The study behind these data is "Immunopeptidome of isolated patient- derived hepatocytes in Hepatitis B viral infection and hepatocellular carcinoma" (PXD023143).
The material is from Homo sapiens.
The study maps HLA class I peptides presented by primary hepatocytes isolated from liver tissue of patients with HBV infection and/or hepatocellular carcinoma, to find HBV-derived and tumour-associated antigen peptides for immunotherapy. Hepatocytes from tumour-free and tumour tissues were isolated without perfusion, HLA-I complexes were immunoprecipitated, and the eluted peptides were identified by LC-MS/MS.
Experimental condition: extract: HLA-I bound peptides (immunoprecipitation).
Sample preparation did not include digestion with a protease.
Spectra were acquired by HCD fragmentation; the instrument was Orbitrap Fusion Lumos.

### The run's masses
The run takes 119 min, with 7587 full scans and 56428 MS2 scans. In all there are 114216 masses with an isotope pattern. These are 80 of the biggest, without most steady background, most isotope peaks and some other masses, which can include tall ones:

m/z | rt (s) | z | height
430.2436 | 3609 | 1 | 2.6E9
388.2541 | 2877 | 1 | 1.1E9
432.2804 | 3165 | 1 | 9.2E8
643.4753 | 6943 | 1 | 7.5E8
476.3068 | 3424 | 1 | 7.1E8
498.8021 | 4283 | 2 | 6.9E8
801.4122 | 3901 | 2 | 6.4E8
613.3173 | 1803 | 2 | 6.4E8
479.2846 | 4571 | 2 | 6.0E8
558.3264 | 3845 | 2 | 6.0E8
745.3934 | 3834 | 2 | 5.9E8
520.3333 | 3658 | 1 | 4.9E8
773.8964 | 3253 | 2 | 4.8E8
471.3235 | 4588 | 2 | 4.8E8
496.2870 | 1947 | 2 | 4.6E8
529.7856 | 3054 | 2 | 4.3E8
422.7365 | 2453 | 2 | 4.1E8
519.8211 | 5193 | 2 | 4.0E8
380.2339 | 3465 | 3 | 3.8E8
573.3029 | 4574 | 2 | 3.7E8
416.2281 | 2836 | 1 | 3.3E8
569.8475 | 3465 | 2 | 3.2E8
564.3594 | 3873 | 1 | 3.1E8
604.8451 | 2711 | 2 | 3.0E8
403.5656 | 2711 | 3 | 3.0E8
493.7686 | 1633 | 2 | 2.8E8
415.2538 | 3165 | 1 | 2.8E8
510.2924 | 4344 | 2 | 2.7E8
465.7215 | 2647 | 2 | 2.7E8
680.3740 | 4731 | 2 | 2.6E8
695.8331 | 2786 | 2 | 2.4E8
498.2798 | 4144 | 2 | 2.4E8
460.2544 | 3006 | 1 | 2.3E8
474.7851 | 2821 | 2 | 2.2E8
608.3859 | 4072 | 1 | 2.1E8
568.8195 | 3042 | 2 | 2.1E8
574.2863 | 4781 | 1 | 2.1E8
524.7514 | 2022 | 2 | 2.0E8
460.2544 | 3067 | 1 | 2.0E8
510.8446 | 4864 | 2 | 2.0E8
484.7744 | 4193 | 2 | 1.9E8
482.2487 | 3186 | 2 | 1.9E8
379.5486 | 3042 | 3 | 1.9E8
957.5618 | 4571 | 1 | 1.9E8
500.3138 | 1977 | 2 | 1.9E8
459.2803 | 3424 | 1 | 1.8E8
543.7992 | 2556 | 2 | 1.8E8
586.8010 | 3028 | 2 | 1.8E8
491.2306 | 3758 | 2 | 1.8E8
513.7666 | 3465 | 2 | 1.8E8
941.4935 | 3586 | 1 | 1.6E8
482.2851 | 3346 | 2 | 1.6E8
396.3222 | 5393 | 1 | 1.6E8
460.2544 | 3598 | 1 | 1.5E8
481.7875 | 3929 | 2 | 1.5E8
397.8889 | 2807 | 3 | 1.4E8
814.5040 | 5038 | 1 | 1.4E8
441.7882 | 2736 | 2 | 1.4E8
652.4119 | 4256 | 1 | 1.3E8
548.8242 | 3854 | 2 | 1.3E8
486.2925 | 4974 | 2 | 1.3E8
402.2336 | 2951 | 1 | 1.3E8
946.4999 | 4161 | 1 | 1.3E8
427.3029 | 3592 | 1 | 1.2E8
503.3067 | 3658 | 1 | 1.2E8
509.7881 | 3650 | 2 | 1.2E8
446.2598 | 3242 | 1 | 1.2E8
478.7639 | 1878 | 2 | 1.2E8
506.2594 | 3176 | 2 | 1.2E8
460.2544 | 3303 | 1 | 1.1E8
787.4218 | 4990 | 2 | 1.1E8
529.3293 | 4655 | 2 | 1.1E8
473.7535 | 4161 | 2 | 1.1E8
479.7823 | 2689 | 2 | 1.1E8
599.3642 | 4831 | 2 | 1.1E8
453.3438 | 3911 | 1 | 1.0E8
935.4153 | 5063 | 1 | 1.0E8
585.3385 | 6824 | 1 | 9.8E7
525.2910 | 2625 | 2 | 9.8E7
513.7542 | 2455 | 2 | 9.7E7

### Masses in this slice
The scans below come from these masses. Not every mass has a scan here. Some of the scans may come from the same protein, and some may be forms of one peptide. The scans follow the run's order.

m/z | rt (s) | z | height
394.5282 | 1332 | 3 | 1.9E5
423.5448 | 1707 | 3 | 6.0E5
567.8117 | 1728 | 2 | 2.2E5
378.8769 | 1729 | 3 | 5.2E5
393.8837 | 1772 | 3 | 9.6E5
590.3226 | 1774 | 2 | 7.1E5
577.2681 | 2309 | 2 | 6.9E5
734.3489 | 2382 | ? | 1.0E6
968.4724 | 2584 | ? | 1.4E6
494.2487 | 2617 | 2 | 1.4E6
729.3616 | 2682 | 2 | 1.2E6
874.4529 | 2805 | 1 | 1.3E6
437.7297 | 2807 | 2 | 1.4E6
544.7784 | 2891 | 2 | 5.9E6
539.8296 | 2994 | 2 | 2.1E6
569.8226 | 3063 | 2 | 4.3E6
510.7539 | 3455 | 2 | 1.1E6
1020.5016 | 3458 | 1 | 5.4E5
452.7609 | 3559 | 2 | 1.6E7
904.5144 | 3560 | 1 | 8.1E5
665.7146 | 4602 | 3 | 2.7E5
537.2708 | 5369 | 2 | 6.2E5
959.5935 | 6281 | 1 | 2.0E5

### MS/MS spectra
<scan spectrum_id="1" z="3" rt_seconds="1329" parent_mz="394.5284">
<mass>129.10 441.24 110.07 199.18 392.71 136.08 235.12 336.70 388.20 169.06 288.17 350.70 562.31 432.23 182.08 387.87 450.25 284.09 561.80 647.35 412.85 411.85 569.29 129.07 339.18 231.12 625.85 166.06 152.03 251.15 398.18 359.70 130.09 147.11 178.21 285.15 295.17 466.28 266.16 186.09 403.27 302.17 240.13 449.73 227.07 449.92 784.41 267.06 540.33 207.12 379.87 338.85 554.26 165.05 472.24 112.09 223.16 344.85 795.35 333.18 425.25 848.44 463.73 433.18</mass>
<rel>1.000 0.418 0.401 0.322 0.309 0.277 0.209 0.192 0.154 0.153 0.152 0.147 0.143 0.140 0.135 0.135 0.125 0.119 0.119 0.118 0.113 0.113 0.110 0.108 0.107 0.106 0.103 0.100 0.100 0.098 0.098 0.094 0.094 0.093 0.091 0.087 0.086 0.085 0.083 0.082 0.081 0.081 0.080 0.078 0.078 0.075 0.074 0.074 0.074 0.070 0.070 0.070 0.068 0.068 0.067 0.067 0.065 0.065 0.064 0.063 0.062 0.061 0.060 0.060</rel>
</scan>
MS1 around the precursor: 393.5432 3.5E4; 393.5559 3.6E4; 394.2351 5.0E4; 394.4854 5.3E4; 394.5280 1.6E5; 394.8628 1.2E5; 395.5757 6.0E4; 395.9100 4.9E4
Assignments:
110.07,immonium H
136.08,immonium Y
169.06,b2-NH3
182.08,y1
186.09,b2
284.09,b3-NH3
295.17,y2
392.71,y6++
432.23,y3
441.24,y7++
466.28,internal SKHL
554.26,y9-NH3++
647.35,y5
784.41,y6
Possible peptides:
  GQDPHSKHLY (secure, 99%)
From: Thioredoxin domain-containing protein 5 (TXNDC5, Q8NBS9)

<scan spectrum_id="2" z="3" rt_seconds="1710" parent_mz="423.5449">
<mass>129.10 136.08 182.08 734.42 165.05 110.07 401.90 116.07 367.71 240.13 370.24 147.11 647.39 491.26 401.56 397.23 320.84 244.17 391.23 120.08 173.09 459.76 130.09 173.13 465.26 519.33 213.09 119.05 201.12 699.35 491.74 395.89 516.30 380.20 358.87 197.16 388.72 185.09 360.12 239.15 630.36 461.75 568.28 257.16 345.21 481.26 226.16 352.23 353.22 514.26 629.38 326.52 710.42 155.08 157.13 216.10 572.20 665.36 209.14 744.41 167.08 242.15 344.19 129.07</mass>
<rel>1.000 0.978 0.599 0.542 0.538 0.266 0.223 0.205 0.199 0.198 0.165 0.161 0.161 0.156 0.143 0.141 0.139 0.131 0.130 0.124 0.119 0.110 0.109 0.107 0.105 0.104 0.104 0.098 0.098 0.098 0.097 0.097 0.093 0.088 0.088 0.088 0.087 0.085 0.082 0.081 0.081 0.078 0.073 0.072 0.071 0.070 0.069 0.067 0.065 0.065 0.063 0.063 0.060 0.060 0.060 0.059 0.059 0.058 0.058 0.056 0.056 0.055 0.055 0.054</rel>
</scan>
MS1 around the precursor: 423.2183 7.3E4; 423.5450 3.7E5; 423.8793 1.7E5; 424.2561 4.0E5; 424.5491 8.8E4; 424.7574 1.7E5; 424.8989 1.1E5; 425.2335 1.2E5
Assignments:
120.08,b2-H2O++
136.08,immonium Y
182.08,y1
239.15,b2-H2O
240.13,b2-NH3
257.16,b2
352.23,b3-H2O
353.22,b3-NH3
360.12,internal PDM[+15.9949]
370.24,b3
710.42,b6
Possible peptides:
  KQIKPDM[+15.9949]ETY (probable, 90%)
From: Pre-mRNA-splicing factor SYF2 (SYF2, O95926)

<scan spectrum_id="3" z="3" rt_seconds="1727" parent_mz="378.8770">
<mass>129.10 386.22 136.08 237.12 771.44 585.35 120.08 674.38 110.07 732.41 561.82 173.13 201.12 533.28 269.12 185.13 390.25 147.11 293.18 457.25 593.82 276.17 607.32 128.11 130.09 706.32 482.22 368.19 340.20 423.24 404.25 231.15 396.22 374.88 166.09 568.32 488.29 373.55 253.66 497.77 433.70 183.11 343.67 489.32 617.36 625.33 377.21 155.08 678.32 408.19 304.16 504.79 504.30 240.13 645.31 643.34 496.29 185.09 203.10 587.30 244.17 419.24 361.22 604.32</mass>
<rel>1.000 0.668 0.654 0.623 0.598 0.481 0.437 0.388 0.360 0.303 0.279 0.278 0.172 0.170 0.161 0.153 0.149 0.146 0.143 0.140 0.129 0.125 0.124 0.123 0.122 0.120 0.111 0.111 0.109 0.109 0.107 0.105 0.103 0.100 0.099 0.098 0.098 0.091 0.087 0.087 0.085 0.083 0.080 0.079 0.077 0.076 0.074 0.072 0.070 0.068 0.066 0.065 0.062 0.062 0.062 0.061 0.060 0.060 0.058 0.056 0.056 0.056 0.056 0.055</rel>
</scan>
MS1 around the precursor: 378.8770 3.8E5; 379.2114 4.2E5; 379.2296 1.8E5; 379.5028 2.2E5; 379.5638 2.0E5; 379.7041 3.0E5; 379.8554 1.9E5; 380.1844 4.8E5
Assignments:
129.10,y1-H2O
130.09,y1-NH3
136.08,immonium Y
147.11,y1
173.13,a2
183.11,b2-H2O
201.12,b2
269.12,internal PGN
368.19,internal PGNV
377.21,y7-H2O++
386.22,y7++
404.25,y3
496.29,internal PGNVK
617.36,y5
625.33,internal PGNVKE
674.38,y6
771.44,y7
Possible peptides:
  VTYPGNVKEK (secure, 99%)
From: Inter-alpha-trypsin inhibitor heavy chain H3 (ITIH3, Q06033)

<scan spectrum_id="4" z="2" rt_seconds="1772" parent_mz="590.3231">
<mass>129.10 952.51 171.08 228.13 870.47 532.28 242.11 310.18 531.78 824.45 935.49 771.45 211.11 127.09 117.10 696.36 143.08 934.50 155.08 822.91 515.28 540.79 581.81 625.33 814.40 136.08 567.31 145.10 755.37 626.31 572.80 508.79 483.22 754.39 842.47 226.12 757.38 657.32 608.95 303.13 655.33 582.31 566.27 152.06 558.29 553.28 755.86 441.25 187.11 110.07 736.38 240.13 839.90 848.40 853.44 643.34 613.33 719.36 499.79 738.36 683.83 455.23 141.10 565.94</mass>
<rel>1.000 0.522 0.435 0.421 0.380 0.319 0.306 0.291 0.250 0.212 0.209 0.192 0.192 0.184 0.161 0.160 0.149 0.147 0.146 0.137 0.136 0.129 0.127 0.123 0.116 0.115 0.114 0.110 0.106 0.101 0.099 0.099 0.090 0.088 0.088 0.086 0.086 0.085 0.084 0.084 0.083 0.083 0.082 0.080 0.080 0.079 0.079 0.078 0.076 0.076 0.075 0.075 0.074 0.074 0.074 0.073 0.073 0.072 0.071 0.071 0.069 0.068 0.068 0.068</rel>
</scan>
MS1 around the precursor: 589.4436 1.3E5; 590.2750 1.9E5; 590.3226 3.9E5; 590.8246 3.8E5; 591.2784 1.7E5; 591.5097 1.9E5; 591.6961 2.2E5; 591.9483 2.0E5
Assignments:
136.08,immonium Y
211.11,b2-NH3
228.13,b2
310.18,y2
499.79,b9++
531.78,y9-H2O++
532.28,y9-NH3++
540.79,y9++
567.31,y5
581.81,precursor-NH3++
613.33,b5
696.36,y6
757.38,b7
824.45,y7
842.47,a8
853.44,b8-NH3
870.47,b8
934.50,y8-H2O
935.49,y8-NH3
952.51,y8
Possible peptides:
  VQQKESGLKY (secure, 99%)
From: Zinc finger ZZ-type and EF-hand domain-containing protein 1 (ZZEF1, O43149)

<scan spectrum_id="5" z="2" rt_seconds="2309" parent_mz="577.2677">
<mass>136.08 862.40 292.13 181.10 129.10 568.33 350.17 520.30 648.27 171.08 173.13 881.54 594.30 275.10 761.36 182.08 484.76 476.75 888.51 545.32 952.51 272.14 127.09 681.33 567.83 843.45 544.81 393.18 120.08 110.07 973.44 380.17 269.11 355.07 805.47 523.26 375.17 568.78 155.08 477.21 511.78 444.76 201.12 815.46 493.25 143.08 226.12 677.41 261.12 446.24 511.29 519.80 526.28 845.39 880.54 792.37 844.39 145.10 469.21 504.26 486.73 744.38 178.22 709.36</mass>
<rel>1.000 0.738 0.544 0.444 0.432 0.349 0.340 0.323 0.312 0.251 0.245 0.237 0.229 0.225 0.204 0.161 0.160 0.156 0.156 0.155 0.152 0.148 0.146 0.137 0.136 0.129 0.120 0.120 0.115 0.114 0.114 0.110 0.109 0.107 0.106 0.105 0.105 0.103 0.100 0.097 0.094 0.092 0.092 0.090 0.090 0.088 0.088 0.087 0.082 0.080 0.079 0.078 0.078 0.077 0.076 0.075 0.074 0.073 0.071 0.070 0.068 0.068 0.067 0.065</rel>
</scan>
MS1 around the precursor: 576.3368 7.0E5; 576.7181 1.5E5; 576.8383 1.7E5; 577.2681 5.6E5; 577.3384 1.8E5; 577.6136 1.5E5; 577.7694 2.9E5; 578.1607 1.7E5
Assignments:
110.07,immonium H
136.08,immonium Y
182.08,y1
269.11,y2
275.10,b2-NH3
292.13,b2
375.17,b3-H2O
380.17,internal GNHA
393.18,b3
477.21,y4
486.73,b9++
648.27,y6
761.36,y7
844.39,y8-H2O
845.39,y8-H2O isotope
862.40,y8
973.44,y9-NH3
Possible peptides:
  YQTIGNHASY (secure, 99%)
From: 26S proteasome non-ATPase regulatory subunit 13 (PSMD13, Q9UNM6)

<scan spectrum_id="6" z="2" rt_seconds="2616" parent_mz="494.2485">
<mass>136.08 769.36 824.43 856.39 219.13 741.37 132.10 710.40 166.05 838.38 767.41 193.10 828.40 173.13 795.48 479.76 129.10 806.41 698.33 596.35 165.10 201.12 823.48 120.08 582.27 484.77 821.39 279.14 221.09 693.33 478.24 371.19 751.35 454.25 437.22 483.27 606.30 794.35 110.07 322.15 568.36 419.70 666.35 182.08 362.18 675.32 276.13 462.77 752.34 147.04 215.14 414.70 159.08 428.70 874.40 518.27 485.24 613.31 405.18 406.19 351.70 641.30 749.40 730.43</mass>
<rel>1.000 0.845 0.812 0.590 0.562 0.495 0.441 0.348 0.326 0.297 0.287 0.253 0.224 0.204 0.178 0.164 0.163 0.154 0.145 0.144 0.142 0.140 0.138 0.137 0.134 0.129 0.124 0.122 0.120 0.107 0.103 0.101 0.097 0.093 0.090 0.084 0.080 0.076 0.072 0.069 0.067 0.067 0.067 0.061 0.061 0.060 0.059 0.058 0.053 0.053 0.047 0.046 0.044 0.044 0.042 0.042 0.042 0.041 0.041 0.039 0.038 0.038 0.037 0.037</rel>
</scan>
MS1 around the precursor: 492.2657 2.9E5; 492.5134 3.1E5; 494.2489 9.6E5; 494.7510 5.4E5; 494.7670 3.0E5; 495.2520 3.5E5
Assignments:
132.10,y1
136.08,immonium Y
159.08,internal GT
193.10,a2
201.12,y2-H2O
219.13,y2
221.09,b2
419.70,b8-H2O++
428.70,b8++
478.24,b4
485.24,precursor-H2O++
613.31,a5
641.30,b5
666.35,y6
698.33,b6
741.37,a7
749.40,y7-H2O
751.35,b7-H2O
767.41,y7
769.36,b7
806.41,y8-H2O
824.43,y8
828.40,a8
838.38,b8-H2O
856.39,b8
Possible peptides:
  YGTRYGASL (secure, 99%)
From: Large ribosomal subunit protein eL43 (RPL37A, P61513)

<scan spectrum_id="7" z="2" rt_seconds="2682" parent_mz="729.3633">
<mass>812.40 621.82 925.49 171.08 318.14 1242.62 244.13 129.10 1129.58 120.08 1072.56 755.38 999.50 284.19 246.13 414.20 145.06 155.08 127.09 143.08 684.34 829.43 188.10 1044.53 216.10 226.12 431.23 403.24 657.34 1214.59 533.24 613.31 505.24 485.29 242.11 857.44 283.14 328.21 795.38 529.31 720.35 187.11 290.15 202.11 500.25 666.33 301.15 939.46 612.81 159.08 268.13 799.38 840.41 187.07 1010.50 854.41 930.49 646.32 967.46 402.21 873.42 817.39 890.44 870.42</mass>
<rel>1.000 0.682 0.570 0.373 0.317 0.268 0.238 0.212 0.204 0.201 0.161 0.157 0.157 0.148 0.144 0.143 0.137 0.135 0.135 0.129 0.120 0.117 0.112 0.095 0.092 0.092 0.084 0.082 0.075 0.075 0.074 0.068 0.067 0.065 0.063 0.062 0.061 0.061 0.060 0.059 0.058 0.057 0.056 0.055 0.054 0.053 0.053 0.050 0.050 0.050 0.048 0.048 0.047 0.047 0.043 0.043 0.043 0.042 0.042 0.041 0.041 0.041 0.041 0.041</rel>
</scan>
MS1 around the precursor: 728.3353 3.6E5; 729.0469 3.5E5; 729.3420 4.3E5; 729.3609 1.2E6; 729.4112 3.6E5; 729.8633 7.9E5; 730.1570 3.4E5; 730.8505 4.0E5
Assignments: nothing assigned
Possible peptides: unassigned

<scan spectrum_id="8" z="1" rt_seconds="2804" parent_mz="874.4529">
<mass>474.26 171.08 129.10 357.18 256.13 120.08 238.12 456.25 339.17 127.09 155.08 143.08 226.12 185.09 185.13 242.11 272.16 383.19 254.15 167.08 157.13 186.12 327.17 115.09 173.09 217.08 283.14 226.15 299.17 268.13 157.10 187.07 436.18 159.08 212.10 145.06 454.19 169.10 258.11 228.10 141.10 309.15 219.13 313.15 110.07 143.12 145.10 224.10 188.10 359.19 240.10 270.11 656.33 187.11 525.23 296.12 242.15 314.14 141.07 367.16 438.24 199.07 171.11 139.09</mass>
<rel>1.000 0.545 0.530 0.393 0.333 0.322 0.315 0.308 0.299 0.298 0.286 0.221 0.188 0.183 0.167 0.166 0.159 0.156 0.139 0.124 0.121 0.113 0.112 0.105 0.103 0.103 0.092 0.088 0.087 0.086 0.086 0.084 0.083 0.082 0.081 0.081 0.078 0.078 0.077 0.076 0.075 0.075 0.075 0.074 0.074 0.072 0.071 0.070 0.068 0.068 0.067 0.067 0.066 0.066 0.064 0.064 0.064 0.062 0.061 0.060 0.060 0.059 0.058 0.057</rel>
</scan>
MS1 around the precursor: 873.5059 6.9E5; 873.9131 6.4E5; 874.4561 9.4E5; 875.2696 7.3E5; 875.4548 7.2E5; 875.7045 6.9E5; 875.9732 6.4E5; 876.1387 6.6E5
Assignments:
157.13,a2
185.13,b2
219.13,y2
238.12,internal PSA-H2O
256.13,internal PSA
272.16,b3
296.12,internal SEP-H2O
314.14,internal SEP
357.18,internal PSAT
359.19,y4-H2O
383.19,b4-H2O
456.25,y5-H2O
474.26,y5
656.33,b7
Possible peptides:
  ALSEPSATV (secure, 98%)
From: Alpha-1B-glycoprotein (A1BG, P04217)

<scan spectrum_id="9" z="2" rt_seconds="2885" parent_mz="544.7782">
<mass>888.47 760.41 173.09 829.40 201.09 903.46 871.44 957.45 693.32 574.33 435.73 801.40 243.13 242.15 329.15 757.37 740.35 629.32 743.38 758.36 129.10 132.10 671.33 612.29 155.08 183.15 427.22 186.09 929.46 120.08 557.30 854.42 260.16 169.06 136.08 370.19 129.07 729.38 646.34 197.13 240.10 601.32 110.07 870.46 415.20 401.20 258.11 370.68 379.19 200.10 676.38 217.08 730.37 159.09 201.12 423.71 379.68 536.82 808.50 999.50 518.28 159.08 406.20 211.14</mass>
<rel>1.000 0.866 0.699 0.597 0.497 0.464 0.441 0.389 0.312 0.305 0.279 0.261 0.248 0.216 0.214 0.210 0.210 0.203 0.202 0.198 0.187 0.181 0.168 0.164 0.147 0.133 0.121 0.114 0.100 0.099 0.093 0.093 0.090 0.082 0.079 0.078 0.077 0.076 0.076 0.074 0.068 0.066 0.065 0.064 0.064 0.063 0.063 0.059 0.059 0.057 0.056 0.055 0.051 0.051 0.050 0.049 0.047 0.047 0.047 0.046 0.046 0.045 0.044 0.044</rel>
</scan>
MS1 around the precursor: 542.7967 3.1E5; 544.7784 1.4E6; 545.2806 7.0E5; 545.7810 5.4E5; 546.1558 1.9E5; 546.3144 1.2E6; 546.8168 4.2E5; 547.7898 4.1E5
Assignments:
132.10,y1
159.08,internal SA
159.09,immonium W
173.09,a2
200.10,internal AQ
201.09,b2
240.10,internal EQ-H2O
242.15,y2-H2O
243.13,y2-NH3
258.11,internal EQ
260.16,y2
329.15,b3
370.68,b6-H2O++
379.68,b6++
401.20,y4-NH3
406.20,b7-H2O++
415.20,b7++
435.73,y7-H2O++
557.30,y5-NH3
574.33,y5
671.33,b5
730.37,a6
740.35,b6-H2O
743.38,y6-NH3
758.36,b6
760.41,y6
801.40,a7
829.40,b7
870.46,y7-H2O
871.44,y7-NH3
888.47,y7
929.46,a8
957.45,b8
999.50,y8-H2O
Possible peptides:
  AEQWRSAQL (secure, 99%)
From: Nck-associated protein 1-like (NCKAP1L, P55160)

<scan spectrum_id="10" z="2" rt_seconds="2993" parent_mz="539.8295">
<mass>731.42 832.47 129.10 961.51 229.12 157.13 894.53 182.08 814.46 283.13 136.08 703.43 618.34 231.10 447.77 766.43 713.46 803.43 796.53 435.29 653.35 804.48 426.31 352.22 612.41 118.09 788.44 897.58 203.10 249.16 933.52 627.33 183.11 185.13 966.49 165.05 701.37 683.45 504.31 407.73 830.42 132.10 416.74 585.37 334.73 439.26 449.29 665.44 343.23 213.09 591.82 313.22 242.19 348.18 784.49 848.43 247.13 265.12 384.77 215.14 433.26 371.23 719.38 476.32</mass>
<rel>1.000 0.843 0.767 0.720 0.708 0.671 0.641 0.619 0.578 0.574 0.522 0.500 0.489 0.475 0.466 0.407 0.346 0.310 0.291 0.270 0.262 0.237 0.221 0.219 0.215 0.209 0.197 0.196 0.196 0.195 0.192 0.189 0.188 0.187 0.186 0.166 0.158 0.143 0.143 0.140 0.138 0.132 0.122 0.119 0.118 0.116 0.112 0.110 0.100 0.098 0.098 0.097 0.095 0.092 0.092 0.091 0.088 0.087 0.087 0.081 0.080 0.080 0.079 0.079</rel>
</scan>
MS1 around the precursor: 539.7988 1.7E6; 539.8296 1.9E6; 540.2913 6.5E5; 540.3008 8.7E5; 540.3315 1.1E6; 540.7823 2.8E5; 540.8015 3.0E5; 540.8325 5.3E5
Assignments:
136.08,immonium Y
157.13,a2
182.08,y1
185.13,b2
265.12,y2-H2O
283.13,y2
313.22,b3
371.23,internal IKE
426.31,b4
439.26,y7-NH3++
447.77,y7++
449.29,b8++
504.31,y8++
653.35,y5
665.44,b6-H2O
683.45,b6
766.43,y6
796.53,b7
894.53,y7
897.58,b8
Possible peptides:
  ALKIKEITY (secure, 99%)
From: Glutamine--fructose-6-phosphate aminotransferase [isomerizing] 1 (GFPT1, Q06210) (or a close relative)
Further peaks fit a co-eluting peptide: YLRGGAITEV (2+), giving y1 118.09, y2 247.13, y3 348.18, b3 433.26, b6 618.34, b7 731.42, b8 832.47, b9 961.51

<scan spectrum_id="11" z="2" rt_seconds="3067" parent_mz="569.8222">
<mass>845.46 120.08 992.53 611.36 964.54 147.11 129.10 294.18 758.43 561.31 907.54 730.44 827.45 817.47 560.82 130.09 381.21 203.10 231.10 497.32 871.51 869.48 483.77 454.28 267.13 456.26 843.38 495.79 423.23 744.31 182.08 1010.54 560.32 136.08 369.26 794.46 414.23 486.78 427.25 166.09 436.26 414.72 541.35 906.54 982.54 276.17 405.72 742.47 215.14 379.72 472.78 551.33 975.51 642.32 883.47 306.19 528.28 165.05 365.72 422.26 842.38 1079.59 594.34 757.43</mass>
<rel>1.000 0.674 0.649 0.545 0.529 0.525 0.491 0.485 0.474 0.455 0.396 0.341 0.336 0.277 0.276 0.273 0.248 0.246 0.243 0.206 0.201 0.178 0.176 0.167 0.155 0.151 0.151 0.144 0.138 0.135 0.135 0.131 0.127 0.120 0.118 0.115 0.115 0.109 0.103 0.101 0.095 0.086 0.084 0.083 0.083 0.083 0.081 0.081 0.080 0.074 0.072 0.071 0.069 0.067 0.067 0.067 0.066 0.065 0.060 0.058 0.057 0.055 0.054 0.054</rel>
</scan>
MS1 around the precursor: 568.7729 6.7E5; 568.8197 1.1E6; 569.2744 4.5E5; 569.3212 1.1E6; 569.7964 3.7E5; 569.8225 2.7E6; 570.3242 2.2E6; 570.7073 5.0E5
Assignments:
120.08,immonium F
129.10,y1-H2O
130.09,y1-NH3
147.11,y1
276.17,y2-H2O
294.18,y2
306.19,b5++
369.26,b3
379.72,b6++
381.21,y3
414.23,b7-H2O++
414.72,b7-NH3++
423.23,b7++
497.32,b4
528.28,y4
560.82,precursor-H2O++
561.31,precursor-NH3++
594.34,b5-NH3
611.36,b5
642.32,y5
730.44,a6
758.43,b6
817.47,a7
827.45,b7-H2O
845.46,b7
883.47,y7
964.54,a8
975.51,b8-NH3
982.54,y8
992.53,b8
Possible peptides:
  RVLQNFSFK (secure, 99%)
From: Cytochrome P450 3A4 (CYP3A4, P08684) (or a close relative)

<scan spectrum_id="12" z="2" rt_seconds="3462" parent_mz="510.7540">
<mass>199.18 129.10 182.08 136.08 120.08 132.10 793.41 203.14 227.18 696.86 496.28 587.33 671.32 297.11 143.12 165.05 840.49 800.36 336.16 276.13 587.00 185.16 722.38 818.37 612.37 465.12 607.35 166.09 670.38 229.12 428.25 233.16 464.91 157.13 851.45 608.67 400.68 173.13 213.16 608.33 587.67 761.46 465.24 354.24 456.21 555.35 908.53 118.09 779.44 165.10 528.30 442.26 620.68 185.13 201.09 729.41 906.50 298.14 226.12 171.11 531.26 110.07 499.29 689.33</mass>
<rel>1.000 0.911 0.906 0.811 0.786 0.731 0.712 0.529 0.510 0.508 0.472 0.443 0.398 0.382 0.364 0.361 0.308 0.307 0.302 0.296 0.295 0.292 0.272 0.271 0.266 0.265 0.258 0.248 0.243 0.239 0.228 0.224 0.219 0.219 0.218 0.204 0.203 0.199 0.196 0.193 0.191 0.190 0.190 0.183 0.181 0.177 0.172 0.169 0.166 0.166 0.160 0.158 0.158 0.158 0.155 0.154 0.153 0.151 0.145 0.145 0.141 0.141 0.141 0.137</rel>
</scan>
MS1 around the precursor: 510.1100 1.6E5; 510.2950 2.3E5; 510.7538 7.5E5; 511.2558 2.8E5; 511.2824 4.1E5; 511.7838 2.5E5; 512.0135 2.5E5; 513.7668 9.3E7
Assignments:
120.08,immonium F
132.10,y1
185.13,y2-H2O
203.14,y2
276.13,b2
531.26,b5
671.32,b7-H2O
689.33,b7
800.36,b8-H2O
818.37,b8
Possible peptides:
  FQSPAGTEAL (secure, 99%)
From: Alpha-1B-glycoprotein (A1BG, P04217)
Further peaks fit a co-eluting peptide: AVKEALLDY (2+), giving b2 171.11, y1 182.08, y2 297.11, b4 428.25, b5 499.29, b6 612.37, b8 840.49, y7 851.45

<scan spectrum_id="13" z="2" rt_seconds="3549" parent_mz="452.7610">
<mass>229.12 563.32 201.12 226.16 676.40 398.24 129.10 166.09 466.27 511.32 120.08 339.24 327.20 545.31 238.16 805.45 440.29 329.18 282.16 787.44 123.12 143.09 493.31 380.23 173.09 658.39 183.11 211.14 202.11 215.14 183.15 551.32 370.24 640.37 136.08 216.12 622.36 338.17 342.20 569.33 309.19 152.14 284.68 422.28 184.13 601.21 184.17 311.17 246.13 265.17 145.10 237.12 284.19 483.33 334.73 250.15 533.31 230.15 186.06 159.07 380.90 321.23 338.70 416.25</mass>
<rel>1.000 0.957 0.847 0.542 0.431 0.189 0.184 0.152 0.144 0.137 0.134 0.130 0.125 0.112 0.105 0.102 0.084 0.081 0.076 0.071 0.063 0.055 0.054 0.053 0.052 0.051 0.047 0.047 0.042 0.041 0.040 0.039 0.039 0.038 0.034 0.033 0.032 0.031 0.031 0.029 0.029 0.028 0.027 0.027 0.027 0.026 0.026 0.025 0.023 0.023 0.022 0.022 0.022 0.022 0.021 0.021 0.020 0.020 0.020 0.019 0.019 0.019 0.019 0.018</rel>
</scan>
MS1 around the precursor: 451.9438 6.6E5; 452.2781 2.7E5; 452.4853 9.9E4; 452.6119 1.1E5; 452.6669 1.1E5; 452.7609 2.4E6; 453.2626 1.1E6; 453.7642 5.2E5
Assignments:
120.08,immonium F
145.10,internal TA-CO
166.09,y1
173.09,internal TA
183.15,internal LP-CO
201.12,a2
211.14,internal LP
226.16,internal PK
229.12,b2
230.15,internal KT
237.12,y2
282.16,y5++
309.19,internal PKT-H2O
327.20,internal PKT
338.17,y3
338.70,y6++
339.24,internal LPK
342.20,b3
398.24,internal PKTA
440.29,internal LPKT
466.27,y4
545.31,y5-H2O
563.32,y5
658.39,y6-H2O
676.40,y6
787.44,y7-H2O
805.45,y7
Possible peptides:
  VELPKTAF (secure, 99%)
From: Inter-alpha-trypsin inhibitor heavy chain H3 (ITIH3, Q06033)

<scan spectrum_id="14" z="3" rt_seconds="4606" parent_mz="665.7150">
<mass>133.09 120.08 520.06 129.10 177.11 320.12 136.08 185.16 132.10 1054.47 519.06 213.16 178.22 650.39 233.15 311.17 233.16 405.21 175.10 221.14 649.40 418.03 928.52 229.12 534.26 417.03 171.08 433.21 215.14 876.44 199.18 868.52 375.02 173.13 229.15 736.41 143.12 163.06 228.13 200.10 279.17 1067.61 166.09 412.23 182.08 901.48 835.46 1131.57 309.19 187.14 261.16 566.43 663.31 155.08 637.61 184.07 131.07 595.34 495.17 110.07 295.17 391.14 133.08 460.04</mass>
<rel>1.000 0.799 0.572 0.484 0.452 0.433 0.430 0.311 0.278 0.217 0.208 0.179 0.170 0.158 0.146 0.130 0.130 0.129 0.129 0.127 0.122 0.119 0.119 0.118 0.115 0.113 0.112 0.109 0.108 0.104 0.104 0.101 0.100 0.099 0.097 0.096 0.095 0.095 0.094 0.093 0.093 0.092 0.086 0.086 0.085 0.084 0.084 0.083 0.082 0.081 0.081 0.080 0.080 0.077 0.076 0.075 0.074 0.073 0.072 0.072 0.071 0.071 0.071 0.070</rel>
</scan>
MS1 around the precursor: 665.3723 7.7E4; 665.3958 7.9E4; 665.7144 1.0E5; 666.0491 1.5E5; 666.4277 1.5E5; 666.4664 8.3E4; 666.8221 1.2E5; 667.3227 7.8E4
Assignments: nothing assigned
Possible peptides: not identified

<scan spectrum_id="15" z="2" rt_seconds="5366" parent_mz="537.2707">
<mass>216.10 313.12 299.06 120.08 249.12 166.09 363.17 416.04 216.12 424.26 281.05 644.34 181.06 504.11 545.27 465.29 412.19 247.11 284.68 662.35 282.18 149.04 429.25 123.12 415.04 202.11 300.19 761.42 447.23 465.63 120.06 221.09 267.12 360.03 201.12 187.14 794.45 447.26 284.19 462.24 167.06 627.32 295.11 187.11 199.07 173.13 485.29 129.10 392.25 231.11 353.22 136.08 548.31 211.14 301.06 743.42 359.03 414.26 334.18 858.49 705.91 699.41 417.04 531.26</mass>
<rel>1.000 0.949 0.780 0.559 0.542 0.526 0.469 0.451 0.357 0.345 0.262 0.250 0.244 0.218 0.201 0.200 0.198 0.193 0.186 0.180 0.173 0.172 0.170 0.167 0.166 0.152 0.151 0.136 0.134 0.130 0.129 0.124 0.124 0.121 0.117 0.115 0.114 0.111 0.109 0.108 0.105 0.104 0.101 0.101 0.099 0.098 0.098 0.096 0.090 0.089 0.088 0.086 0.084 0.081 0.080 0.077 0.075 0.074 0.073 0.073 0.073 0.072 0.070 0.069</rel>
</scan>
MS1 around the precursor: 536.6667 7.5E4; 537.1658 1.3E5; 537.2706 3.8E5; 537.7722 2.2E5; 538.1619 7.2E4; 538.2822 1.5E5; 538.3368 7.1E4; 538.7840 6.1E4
Assignments:
120.08,immonium F
166.09,y1
199.07,b2-NH3
216.10,b2
249.12,y2-CH4SO
282.18,internal VSL-H2O
295.11,y2-H2O
300.19,internal VSL
313.12,y2
334.18,internal FVS
363.17,b3
412.19,y3
447.23,internal SLVM[+15.9949]
447.26,internal FVSL
462.24,b4
531.26,b5-H2O
548.31,y5-CH4SO
644.34,b6-H2O
662.35,b6
761.42,b7
794.45,y7-CH4SO
Possible peptides:
  SQFVSLVM[+15.9949]F (secure, 99%)
From: Glutamine--fructose-6-phosphate aminotransferase [isomerizing] 1 (GFPT1, Q06210)

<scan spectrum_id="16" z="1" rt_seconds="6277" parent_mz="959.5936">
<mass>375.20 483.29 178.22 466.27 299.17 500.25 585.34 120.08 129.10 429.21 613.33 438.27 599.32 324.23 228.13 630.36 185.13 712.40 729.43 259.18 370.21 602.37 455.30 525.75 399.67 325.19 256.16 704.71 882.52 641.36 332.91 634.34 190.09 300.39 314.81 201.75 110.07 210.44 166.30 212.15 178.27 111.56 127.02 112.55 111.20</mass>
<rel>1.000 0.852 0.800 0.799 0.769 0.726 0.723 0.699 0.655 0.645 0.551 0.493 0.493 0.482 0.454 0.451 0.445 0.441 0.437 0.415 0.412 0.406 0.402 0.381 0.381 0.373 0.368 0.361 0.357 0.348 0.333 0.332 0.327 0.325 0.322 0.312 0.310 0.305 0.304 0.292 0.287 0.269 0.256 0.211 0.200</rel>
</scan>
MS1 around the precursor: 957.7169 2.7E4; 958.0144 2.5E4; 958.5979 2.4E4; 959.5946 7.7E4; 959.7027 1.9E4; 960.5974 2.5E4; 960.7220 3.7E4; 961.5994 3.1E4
Assignments:
120.08,immonium F
185.13,b2
256.16,b3
299.17,internal LAN
370.21,b4
375.20,internal NLF
455.30,a5
466.27,b5-NH3
483.29,b5
602.37,a6
613.33,b6-NH3
630.36,b6
712.40,b7-NH3
729.43,b7
Possible peptides:
  ALANLFVIV (secure, 99%)
From: Ubiquitin-conjugating enzyme E2 J2 (UBE2J2, Q8N2K1)

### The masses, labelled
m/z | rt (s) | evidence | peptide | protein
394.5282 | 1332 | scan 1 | GQDPHSKHLY | TXNDC5
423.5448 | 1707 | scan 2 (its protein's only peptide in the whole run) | KQIKPDM[+15.9949]ETY | SYF2 (rests on one peptide)
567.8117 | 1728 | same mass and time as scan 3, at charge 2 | VTYPGNVKEK | ITIH3
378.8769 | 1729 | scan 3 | VTYPGNVKEK | ITIH3
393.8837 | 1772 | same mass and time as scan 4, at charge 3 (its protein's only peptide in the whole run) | VQQKESGLKY | ZZEF1 (rests on one peptide)
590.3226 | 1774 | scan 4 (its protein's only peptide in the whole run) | VQQKESGLKY | ZZEF1 (rests on one peptide)
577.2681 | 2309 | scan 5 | YQTIGNHASY | PSMD13
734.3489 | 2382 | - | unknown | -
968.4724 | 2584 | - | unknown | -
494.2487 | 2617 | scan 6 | YGTRYGASL | RPL37A
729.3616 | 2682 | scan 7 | unknown | -
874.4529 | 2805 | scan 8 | ALSEPSATV | A1BG
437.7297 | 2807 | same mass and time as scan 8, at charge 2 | ALSEPSATV | A1BG
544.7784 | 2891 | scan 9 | AEQWRSAQL | NCKAP1L
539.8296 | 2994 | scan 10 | ALKIKEITY | GFPT1 (or a close relative)
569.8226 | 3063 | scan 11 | RVLQNFSFK | CYP3A4 (or a close relative)
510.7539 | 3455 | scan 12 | FQSPAGTEAL | A1BG
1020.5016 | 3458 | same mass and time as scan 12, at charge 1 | FQSPAGTEAL | A1BG
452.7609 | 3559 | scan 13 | VELPKTAF | ITIH3
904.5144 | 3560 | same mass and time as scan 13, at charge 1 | VELPKTAF | ITIH3
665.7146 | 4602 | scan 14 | unknown | -
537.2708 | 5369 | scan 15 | SQFVSLVM[+15.9949]F | GFPT1
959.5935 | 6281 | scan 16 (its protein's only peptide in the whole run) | ALANLFVIV | UBE2J2 (rests on one peptide)

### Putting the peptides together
- Scans 3 and 13: 2 peptides of Inter-alpha-trypsin inhibitor heavy chain H3 (ITIH3, Q06033). These scans cover residues 81-88 and 99-108 of its 890 residues.
- Scans 8 and 12: 2 peptides of Alpha-1B-glycoprotein (A1BG, P04217). These scans cover residues 191-199 and 349-358 of its 495 residues.
- Scans 10 and 15: 2 peptides of Glutamine--fructose-6-phosphate aminotransferase [isomerizing] 1 (GFPT1, Q06210). These scans cover residues 498-506 and 574-582 of its 699 residues. 1 of the peptides could also come from a close relative.